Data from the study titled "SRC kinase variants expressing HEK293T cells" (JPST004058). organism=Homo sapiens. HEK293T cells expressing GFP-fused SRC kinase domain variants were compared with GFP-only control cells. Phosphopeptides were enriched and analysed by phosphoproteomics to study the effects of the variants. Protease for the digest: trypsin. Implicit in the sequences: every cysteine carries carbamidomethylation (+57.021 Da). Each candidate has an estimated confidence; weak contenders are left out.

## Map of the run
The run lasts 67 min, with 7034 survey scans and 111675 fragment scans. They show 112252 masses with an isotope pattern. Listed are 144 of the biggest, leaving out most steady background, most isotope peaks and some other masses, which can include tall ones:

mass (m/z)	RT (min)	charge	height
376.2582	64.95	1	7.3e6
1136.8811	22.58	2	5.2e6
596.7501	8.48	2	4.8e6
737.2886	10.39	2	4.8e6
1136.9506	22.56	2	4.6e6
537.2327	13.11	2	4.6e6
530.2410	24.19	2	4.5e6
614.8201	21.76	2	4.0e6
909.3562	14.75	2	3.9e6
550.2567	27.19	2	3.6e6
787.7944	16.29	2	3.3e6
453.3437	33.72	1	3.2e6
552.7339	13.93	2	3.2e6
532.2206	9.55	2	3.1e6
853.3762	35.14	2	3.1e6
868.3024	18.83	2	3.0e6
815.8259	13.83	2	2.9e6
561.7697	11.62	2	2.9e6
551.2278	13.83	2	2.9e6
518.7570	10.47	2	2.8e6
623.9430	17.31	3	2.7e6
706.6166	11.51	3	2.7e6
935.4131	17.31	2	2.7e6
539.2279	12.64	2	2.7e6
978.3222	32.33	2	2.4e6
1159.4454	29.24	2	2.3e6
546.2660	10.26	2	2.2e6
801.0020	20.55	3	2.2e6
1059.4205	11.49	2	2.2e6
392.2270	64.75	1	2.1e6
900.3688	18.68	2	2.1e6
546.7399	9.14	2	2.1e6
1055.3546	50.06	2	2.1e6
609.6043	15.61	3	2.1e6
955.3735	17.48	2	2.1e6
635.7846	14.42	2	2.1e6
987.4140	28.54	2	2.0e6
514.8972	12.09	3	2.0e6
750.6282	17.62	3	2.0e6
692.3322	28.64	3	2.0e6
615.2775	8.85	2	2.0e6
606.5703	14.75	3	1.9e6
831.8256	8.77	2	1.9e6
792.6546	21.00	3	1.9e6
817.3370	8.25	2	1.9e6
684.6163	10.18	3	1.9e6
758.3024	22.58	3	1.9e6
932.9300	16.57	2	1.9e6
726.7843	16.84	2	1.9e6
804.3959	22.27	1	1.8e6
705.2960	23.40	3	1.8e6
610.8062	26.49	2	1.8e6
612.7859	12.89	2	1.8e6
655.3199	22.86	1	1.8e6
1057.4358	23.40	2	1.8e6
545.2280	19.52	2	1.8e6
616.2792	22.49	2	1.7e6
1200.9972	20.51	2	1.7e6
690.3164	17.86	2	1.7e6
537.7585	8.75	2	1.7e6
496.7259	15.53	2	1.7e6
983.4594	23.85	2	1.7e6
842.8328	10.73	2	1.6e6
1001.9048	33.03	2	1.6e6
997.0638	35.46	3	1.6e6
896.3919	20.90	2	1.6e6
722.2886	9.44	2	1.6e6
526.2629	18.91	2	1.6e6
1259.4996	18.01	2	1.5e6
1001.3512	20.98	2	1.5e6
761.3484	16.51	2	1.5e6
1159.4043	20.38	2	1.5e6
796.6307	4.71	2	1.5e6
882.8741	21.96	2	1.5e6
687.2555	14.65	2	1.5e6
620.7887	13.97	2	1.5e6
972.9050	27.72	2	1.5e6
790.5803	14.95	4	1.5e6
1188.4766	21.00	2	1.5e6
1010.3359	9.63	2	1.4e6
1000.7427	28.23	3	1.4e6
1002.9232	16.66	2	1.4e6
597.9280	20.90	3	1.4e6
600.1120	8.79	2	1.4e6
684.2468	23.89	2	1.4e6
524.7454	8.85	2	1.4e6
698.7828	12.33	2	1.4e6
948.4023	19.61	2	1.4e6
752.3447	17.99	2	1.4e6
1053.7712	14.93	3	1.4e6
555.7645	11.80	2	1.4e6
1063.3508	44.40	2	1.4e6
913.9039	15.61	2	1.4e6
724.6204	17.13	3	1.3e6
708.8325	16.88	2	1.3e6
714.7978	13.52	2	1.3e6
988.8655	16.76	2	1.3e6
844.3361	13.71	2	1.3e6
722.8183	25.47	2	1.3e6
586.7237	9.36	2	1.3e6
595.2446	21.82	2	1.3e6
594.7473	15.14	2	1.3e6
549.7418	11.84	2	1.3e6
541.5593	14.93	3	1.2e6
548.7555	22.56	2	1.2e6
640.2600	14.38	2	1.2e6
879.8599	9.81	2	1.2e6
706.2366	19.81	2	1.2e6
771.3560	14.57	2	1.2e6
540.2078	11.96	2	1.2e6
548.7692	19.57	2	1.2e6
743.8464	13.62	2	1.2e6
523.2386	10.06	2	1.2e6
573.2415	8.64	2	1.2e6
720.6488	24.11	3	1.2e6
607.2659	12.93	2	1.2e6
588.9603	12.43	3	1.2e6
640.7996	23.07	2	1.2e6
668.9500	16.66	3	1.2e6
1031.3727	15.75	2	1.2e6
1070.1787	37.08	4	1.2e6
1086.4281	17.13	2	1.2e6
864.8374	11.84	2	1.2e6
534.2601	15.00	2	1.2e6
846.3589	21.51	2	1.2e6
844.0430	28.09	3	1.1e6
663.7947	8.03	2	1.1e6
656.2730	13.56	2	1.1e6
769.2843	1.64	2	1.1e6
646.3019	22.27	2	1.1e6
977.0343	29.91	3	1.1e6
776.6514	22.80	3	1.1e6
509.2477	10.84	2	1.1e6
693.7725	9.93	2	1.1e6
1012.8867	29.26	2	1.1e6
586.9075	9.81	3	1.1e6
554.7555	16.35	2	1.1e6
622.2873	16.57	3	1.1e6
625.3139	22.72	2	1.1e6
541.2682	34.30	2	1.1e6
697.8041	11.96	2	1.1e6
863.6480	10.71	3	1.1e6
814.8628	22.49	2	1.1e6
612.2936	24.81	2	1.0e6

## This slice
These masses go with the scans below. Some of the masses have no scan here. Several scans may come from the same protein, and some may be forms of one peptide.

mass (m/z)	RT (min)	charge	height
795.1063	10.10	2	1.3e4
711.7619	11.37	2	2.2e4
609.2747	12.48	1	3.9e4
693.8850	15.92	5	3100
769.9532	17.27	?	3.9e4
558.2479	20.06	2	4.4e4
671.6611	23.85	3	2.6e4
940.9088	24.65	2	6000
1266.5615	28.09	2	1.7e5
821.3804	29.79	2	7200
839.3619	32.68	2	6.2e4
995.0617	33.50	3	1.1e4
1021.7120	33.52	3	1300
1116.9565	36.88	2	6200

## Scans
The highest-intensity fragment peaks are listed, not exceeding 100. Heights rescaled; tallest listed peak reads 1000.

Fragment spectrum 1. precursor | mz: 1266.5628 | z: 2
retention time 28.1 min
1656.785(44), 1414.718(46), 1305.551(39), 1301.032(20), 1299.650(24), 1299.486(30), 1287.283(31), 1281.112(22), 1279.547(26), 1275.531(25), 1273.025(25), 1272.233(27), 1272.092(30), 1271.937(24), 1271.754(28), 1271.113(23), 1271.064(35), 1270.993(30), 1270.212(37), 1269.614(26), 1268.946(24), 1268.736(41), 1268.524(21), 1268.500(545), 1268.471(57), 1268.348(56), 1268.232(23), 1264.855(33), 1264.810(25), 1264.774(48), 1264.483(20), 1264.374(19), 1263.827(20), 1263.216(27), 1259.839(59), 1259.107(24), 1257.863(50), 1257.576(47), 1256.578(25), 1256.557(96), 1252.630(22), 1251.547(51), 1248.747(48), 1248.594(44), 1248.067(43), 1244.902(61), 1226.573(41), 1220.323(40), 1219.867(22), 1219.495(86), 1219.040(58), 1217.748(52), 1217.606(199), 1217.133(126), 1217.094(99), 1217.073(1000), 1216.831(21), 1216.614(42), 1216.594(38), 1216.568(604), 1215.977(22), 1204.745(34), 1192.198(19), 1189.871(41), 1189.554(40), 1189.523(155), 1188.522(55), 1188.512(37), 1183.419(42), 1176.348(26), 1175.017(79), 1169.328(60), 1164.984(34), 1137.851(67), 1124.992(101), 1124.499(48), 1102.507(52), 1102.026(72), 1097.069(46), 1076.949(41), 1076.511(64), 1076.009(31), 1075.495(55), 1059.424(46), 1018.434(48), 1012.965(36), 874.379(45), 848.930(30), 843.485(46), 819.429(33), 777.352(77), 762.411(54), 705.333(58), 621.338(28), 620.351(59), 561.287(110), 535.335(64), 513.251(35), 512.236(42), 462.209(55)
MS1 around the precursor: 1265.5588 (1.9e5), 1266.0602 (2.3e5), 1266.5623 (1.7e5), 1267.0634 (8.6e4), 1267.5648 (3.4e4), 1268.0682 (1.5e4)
Leading candidate: ATLSSTSGLDLMSESGEGEIS(+79.97)PQR
ID confidence: low
Could also be: DNQFLARMQLS(+79.97)EIMERDAER (very low)
Source protein: LIM domain only protein 7 (LMO7, Q8WWI1), if the peptide is right
What each peak is, assuming the first: b6 561.287 | b8 705.333 | p-H2O 2+ 1257.576 | y11 1268.524

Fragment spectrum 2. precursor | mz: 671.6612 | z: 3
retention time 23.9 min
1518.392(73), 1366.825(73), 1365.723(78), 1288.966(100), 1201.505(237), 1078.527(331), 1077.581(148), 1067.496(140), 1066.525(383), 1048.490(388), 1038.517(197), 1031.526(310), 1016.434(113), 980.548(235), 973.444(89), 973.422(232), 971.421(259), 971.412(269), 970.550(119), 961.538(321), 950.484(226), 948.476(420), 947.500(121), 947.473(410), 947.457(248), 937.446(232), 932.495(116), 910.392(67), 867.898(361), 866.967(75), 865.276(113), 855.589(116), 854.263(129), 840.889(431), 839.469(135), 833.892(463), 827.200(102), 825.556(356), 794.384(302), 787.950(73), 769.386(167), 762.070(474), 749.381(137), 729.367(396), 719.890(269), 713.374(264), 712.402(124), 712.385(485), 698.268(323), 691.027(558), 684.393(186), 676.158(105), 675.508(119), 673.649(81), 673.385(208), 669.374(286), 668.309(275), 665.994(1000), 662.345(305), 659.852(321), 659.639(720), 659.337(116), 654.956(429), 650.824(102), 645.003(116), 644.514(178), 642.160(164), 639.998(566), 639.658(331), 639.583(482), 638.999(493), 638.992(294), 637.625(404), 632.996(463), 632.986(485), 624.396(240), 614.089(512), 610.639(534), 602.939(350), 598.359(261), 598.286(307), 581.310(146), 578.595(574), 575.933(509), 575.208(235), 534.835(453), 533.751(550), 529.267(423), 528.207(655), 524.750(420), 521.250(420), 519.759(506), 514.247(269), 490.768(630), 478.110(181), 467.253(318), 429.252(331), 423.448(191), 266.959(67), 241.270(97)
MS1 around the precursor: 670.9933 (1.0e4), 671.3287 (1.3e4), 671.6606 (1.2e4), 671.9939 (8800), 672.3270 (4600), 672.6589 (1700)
Leading candidate: LSRGDS(+79.97)LKEPTSIAESSR
ID confidence: fairly high
Could also be: none found
Source protein: Palmitoyltransferase ZDHHC5 (ZDHHC5, Q9C0B5)
What each peak is: b9-H2O 2+ 524.750 | b5 529.267 | b9 2+ 533.751 | b6-H3PO4 598.286 | p-H3PO4 3+ 638.999 | y6 662.345 | p-NH3 3+ 665.994 | y7 749.381 | b8-H3PO4 839.469 | b16-NH3 2+ 867.898 | b8 937.446 | y9 947.473 | y9 isotope 948.476 | b9-H2O 1048.490

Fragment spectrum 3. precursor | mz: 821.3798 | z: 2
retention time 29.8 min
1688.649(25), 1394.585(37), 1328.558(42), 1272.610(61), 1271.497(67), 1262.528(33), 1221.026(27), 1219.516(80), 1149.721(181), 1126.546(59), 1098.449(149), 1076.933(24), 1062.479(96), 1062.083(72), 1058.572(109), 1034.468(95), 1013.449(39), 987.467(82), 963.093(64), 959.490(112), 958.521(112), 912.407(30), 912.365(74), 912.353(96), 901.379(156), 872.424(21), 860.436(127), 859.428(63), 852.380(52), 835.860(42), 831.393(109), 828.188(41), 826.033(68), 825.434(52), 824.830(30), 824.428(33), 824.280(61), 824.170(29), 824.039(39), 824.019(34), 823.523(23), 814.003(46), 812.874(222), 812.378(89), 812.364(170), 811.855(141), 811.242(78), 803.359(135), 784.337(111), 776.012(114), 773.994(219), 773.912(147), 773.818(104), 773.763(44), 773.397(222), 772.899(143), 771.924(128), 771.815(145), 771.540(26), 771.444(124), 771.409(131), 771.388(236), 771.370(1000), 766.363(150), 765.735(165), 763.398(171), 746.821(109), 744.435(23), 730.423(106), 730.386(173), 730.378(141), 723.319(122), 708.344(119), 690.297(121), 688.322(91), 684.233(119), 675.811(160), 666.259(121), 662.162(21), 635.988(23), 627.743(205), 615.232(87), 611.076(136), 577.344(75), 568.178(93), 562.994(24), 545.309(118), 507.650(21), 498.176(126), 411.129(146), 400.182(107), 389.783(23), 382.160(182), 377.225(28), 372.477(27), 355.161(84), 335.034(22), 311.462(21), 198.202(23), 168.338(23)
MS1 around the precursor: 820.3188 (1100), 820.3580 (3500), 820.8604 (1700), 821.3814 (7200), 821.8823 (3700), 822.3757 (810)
Leading candidate: KDSS(+79.97)SVVEWTQAPK
ID confidence: low
Could also be: KDS(+79.97)SSVVEWTQAPK (very low); KDSSS(+79.97)VVEWTQAPK (very low)
Too few site-determining ions to place the modification firmly.
Source protein: TBC1 domain family member 15 (TBC1D15, Q8TC07)
What each peak is, assuming the first: b4-H3PO4 400.182 | b6-H2O 666.259 | y13-H3PO4 2+ 708.344 | y6 730.386 | p-H2O 2+ 812.378 | p-NH3 2+ 812.874 | y7 859.428 | b8 912.365 | b9 1098.449

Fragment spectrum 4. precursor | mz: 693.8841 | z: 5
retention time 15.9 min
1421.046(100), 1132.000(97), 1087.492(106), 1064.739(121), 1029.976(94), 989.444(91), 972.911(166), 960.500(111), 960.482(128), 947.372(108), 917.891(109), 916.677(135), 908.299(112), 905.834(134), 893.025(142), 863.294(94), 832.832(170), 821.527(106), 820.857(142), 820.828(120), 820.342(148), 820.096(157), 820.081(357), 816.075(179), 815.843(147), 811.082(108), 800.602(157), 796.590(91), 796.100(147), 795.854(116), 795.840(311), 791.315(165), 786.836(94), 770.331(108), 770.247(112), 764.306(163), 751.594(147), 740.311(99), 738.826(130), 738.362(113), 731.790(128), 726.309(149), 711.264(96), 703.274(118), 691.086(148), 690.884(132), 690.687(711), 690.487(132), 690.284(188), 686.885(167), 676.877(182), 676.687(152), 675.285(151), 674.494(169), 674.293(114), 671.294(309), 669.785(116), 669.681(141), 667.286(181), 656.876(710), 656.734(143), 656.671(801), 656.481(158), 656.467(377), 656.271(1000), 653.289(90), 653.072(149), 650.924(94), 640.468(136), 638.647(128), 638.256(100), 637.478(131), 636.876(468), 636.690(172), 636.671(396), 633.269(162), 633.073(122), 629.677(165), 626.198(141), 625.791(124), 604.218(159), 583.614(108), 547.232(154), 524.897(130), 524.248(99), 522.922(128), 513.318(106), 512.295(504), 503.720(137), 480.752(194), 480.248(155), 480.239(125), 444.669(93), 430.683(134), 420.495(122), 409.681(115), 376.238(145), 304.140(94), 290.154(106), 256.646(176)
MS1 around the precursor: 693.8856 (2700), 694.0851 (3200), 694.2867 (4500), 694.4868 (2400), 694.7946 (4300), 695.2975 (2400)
Leading candidate: ST(+79.97)PEDHRNSSTETDQQPHS(+79.97)PDSSSSVHSIR
ID confidence: very low
Could also be: S(+79.97)TPEDHRNSSTETDQQPHS(+79.97)PDSSSSVHSIR (very low); STPEDHRNS(+79.97)STETDQQPHS(+79.97)PDSSSSVHSIR (very low)
Too few site-determining ions to place the modification firmly.
Source protein: Protein Jade-3 (JADE3, Q92613), if the peptide is right
What each peak is, assuming the first: y4 2+ 256.646 | y9 2+ 480.248 | b9-H3PO4 2+ 503.720 | y4 512.295 | y14 3+ 524.897 | b10-H3PO4 2+ 547.232 | y12 2+ 669.785 | p-H3PO4 5+ 674.293 | p-H3PO4 5+ isotope 674.494 | p-H2O 5+ 690.284 | p-NH3 5+ 690.487 | b12 2+ 711.264 | b14-H3PO4 2+ 770.331 | y14 2+ 786.836 | b16 2+ 947.372

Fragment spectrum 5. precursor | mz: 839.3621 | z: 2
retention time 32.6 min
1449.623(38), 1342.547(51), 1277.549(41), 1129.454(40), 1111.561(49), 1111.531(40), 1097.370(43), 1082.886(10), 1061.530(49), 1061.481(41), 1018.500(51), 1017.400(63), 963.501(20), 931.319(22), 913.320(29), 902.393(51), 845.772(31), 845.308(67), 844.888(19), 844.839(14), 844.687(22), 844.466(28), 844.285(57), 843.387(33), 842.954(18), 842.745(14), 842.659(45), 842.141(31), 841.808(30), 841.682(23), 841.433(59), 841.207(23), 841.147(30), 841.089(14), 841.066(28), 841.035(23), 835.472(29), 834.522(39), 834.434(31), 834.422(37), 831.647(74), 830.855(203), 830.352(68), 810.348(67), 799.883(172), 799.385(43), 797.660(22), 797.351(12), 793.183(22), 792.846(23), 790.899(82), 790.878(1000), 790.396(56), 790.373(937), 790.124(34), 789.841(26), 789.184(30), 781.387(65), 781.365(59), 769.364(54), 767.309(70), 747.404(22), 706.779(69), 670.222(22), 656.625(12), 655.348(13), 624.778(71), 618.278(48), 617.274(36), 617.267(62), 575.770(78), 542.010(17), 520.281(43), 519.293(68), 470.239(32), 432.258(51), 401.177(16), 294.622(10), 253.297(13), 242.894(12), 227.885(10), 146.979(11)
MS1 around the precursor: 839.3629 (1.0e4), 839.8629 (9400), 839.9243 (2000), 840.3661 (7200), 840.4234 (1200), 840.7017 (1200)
Leading candidate: REDS(+79.97)FESLDSLGSR
ID confidence: fairly high
Could also be: none found
Source protein: LIM domain only protein 7 (LMO7, Q8WWI1)
What each peak is: b3 401.177 | y4 432.258 | y5 519.293 | b5-H3PO4 617.267 | y7 747.404 | p-H3PO4 2+ 790.373 | p-H3PO4 2+ isotope 790.878 | p-H2O 2+ 830.352 | p-NH3 2+ 830.855 | y8 834.434 | b6 844.285 | b7-H2O 913.320 | b7 931.319 | y11 1277.549

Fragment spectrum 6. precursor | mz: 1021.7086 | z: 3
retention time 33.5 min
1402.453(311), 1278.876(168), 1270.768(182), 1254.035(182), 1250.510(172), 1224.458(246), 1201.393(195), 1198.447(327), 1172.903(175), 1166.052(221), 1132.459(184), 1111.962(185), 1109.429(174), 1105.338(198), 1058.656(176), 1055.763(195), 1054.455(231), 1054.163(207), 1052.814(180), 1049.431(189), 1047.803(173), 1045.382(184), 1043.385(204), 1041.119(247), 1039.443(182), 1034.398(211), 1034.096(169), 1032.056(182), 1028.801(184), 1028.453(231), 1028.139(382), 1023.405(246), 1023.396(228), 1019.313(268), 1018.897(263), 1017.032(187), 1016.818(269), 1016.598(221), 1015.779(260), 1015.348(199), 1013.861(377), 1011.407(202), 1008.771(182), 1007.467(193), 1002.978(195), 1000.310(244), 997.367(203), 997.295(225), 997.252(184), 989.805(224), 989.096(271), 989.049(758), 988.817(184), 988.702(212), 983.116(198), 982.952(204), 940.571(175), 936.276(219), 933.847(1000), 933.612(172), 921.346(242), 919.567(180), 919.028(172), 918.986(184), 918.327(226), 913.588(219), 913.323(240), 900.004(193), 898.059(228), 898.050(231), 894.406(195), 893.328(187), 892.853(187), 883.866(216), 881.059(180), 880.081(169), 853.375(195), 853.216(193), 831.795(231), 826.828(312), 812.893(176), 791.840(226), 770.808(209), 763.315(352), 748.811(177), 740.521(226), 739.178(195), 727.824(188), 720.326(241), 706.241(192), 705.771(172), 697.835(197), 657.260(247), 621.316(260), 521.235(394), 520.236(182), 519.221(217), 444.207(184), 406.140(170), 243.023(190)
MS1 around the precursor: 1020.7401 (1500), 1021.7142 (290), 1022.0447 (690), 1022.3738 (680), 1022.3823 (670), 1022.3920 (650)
Leading candidate: APYQENDGYCPDLELS(+79.97)DS(+79.97)EAESDGNK
ID confidence: low
Could also be: none found
Source protein: Protein Jade-3 (JADE3, Q92613), if the peptide is right
What each peak is: y5 520.236 | y12-H3PO4 2+ 657.260 | y12 2+ 706.241 | y7 720.326 | p-H3PO4 3+ 989.049 | b10 1198.447

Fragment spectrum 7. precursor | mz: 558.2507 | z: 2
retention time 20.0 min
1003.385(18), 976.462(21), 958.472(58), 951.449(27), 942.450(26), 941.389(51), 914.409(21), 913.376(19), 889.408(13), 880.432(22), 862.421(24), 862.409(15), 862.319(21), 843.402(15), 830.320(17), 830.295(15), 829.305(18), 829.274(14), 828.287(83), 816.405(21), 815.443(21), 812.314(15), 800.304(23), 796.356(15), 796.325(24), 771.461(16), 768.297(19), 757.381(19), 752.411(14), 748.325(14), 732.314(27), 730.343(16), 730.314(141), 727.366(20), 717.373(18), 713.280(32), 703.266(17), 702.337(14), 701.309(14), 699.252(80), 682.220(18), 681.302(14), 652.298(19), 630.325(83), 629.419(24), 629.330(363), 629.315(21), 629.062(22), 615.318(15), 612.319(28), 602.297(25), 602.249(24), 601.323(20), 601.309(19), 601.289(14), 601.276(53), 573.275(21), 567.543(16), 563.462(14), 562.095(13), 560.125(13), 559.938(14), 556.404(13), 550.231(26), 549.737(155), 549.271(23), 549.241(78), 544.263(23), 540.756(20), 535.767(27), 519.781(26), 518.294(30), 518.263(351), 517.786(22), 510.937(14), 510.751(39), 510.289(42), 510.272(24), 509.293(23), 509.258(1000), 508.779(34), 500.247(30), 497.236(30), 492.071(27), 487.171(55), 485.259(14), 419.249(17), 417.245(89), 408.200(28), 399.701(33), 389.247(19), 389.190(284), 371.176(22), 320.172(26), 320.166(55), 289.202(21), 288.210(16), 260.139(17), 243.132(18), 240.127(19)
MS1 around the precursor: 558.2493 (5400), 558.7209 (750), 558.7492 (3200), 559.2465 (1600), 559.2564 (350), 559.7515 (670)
Leading candidate: RYS(+79.97)PDELR
ID confidence: high
Could also be: none found
Source protein: PHD finger protein 10 (PHF10, Q8WUB8)
What each peak is: int. EL 243.132 | b2 320.172 | b3-H3PO4 389.190 | y3 417.245 | b3 487.171 | p-H3PO4 2+ 509.258 | p-H2O 2+ 549.241 | p-NH3 2+ 549.737 | b5-H3PO4 601.276 | y5 629.330 | b5-NH3 682.220 | b5 699.252 | b6-H3PO4 730.314 | y6 796.325 | a6 800.304 | b6 828.287 | b7-H3PO4 843.402 | b7 941.389

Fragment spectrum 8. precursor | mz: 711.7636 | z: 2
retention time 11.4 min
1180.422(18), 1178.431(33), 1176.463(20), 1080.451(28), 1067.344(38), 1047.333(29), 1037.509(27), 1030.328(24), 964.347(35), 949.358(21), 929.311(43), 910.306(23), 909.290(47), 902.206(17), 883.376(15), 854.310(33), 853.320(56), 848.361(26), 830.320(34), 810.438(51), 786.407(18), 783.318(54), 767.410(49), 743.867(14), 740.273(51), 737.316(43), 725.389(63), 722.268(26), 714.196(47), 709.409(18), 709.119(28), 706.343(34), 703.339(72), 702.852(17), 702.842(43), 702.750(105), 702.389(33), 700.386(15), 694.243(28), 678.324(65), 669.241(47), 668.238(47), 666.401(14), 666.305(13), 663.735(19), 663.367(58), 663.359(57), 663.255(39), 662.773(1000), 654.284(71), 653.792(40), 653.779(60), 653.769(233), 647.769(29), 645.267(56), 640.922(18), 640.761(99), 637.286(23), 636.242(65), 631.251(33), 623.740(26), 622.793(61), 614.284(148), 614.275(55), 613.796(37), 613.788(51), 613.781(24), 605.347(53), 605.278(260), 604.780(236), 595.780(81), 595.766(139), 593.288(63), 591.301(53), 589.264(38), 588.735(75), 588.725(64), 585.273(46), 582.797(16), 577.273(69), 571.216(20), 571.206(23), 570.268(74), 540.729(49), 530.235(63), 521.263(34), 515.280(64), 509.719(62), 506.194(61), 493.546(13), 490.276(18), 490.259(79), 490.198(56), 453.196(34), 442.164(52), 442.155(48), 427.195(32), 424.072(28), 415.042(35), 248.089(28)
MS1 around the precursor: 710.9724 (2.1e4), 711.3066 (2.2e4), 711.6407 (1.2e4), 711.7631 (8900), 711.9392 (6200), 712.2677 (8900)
Leading candidate: SCGHQTS(+79.97)ASS(+79.97)LK
ID confidence: low
Could also be: SCGHQTS(+79.97)AS(+79.97)SLK (very low); SCGHQT(+79.97)SASS(+79.97)LK (very low); SCGHQTSAS(+79.97)S(+79.97)LK (very low)
Too few site-determining ions to place the modification firmly.
Source protein: Ras-related GTP-binding protein C (RRAGC, Q9HB90)
What each peak is, assuming the first: y3 427.195 | b4 442.155 | y5 585.273 | y6-H3PO4 654.284 | p-H3PO4 2+ 662.773 | y11 2+ 668.238 | p-H2O 2+ 702.750 | b7-H3PO4 740.273 | y7 853.320 | y8-H3PO4 883.376 | b8 909.290 | y8-NH3 964.347 | b11-H3PO4 1178.431

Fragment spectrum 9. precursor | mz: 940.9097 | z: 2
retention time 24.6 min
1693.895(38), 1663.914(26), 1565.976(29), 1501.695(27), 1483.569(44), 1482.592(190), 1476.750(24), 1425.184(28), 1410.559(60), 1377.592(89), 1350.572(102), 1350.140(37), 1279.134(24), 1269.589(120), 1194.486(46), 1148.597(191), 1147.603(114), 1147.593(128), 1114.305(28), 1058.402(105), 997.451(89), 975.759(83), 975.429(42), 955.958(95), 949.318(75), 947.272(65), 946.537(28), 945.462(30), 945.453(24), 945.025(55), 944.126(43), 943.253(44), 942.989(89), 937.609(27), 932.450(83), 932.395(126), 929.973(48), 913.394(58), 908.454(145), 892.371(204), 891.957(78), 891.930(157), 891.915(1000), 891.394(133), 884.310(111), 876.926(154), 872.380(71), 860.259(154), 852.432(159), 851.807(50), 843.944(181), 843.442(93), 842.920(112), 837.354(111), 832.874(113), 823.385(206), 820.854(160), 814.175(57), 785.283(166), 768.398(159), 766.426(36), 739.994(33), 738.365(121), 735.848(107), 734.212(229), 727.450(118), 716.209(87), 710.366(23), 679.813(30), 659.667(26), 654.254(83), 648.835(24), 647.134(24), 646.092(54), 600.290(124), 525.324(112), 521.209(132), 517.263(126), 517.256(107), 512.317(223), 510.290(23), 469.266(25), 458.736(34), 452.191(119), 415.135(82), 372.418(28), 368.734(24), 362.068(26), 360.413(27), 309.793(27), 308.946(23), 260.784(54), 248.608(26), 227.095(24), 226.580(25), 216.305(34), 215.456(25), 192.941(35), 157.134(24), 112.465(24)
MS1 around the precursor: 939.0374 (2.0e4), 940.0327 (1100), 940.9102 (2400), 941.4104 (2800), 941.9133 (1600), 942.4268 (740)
Leading candidate: HAQDS(+79.97)DPRS(+79.97)PTLGIAR
ID confidence: fairly high
Could also be: none found
Source protein: Cell division cycle-associated protein 3 (CDCA3, Q99618)
What each peak is: b4 452.191 | y5-NH3 512.317 | y9-NH3 2+ 517.263 | b5-H3PO4 521.209 | b6-H2O 716.209 | y7 727.450 | b6 734.212 | y15-H3PO4 2+ 823.385 | y15 2+ 872.380 | p-H3PO4 2+ 891.915 | p-NH3 2+ 932.395 | y10 1147.603

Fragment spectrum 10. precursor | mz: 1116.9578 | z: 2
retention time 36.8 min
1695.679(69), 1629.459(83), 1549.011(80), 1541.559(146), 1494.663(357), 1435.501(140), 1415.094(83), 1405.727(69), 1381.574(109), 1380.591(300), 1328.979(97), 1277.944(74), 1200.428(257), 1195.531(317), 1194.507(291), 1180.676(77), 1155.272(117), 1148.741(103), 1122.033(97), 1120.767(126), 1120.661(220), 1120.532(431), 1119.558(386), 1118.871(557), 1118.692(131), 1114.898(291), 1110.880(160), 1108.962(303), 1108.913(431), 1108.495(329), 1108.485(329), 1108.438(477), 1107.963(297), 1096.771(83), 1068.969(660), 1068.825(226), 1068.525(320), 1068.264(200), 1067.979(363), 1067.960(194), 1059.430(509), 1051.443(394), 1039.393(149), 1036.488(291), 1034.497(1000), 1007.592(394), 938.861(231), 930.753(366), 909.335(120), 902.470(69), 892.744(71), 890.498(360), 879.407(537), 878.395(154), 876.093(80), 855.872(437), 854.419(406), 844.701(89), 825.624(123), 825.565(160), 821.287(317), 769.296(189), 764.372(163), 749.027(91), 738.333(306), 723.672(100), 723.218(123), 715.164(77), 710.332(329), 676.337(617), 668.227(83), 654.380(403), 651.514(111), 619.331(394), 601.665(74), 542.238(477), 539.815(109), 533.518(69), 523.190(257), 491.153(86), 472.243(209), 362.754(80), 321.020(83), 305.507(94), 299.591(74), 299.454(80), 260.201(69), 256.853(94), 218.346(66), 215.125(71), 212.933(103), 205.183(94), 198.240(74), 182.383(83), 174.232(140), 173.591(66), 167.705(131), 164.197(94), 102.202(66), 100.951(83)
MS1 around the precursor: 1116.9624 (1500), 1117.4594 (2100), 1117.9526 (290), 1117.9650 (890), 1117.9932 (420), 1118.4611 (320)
Leading candidate: QNS(+79.97)LGCIGECGVDSGFEAPR
ID confidence: fairly high
Could also be: none found
Source protein: RNA-binding protein MEX3A (MEX3A, A1L020)
What each peak is: y4 472.243 | b4 523.190 | y5 619.331 | y6 676.337 | b6-NH3 723.218 | y14-H2O 2+ 738.333 | y16 2+ 855.872 | y8 878.395 | y10 1034.497 | b9 1039.393 | p-H3PO4 2+ 1067.960 | p-H2O 2+ 1107.963 | p-NH3 2+ 1108.438 | y11 1194.507 | y13 1380.591

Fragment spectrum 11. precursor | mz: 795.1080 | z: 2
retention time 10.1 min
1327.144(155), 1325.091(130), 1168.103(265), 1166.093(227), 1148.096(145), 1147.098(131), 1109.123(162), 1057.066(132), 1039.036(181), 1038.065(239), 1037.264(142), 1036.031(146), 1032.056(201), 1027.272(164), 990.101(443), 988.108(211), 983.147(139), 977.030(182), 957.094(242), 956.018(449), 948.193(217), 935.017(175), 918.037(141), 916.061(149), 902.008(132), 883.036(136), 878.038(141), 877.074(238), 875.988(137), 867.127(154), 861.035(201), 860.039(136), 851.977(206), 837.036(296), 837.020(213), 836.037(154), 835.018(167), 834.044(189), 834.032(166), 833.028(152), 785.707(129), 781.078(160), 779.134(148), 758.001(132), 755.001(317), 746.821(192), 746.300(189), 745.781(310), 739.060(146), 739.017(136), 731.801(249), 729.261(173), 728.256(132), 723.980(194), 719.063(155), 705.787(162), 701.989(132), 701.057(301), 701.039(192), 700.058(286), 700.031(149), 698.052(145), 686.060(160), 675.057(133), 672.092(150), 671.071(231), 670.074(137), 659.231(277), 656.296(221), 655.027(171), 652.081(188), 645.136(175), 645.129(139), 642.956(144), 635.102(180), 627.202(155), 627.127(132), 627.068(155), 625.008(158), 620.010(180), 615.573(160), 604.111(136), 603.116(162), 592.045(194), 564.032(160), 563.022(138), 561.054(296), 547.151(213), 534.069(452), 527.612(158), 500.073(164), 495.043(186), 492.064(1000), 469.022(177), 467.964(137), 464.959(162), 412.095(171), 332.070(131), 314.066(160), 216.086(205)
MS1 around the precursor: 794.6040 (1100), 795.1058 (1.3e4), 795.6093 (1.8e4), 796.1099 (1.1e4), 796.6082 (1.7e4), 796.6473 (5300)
Leading candidate: not identified

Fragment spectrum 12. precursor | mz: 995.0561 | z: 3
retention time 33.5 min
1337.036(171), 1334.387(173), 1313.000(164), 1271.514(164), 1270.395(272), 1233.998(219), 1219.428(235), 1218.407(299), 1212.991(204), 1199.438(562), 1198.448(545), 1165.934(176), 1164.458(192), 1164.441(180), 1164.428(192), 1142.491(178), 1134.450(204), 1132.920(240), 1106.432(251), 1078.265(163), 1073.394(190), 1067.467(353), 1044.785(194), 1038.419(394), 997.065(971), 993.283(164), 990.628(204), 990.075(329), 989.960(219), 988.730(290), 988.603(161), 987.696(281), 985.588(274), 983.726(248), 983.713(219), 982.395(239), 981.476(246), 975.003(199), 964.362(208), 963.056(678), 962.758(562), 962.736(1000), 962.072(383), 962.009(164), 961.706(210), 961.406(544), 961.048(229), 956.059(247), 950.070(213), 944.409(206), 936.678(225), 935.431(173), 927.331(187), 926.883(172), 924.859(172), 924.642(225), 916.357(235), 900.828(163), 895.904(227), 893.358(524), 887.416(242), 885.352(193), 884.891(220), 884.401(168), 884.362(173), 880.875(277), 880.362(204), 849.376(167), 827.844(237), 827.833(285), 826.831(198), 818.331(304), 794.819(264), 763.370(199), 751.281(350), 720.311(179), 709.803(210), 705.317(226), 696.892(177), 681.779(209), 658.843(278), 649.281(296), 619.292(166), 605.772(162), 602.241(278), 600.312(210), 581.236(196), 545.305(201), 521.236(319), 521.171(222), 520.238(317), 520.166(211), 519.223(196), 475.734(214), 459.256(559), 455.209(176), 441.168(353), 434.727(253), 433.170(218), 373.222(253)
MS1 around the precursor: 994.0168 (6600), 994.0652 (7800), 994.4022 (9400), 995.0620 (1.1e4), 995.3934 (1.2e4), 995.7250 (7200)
Leading candidate: APYQENDGYCPDLELS(+79.97)DSEAESDGNK
ID confidence: low
Could also be: APYQENDGYCPDLELSDS(+79.97)EAESDGNK (low)
Too few site-determining ions to place the modification firmly.
Source protein: Protein Jade-3 (JADE3, Q92613)
What each peak is, assuming the first: y5 520.238 | y6 649.281 | y13-H3PO4 2+ 681.779 | y7 720.311 | b7 818.331 | y16-H2O 2+ 884.362 | y16 2+ 893.358 | y17-H2O 2+ 964.362 | b9 1038.419 | b10 1198.448 | y11 1218.407

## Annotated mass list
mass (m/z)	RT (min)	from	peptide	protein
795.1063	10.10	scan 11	unknown	-
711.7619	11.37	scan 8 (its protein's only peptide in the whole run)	SCGHQTS(+79.97)ASS(+79.97)LK (site uncertain)	RRAGC (rests on one peptide)
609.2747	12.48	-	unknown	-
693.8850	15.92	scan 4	ST(+79.97)PEDHRNSSTETDQQPHS(+79.97)PDSSSSVHSIR (only a guess)	JADE3, if the peptide is right
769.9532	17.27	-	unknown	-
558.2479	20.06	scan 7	RYS(+79.97)PDELR	PHF10
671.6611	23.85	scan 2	LSRGDS(+79.97)LKEPTSIAESSR	ZDHHC5
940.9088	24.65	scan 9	HAQDS(+79.97)DPRS(+79.97)PTLGIAR	CDCA3
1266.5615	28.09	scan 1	ATLSSTSGLDLMSESGEGEIS(+79.97)PQR (uncertain)	LMO7, if the peptide is right
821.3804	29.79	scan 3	KDSS(+79.97)SVVEWTQAPK (site uncertain)	TBC1D15
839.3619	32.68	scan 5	REDS(+79.97)FESLDSLGSR	LMO7
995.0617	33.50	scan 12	APYQENDGYCPDLELS(+79.97)DSEAESDGNK (site uncertain)	JADE3
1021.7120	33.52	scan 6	APYQENDGYCPDLELS(+79.97)DS(+79.97)EAESDGNK (uncertain)	JADE3, if the peptide is right
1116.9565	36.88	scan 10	QNS(+79.97)LGCIGECGVDSGFEAPR	MEX3A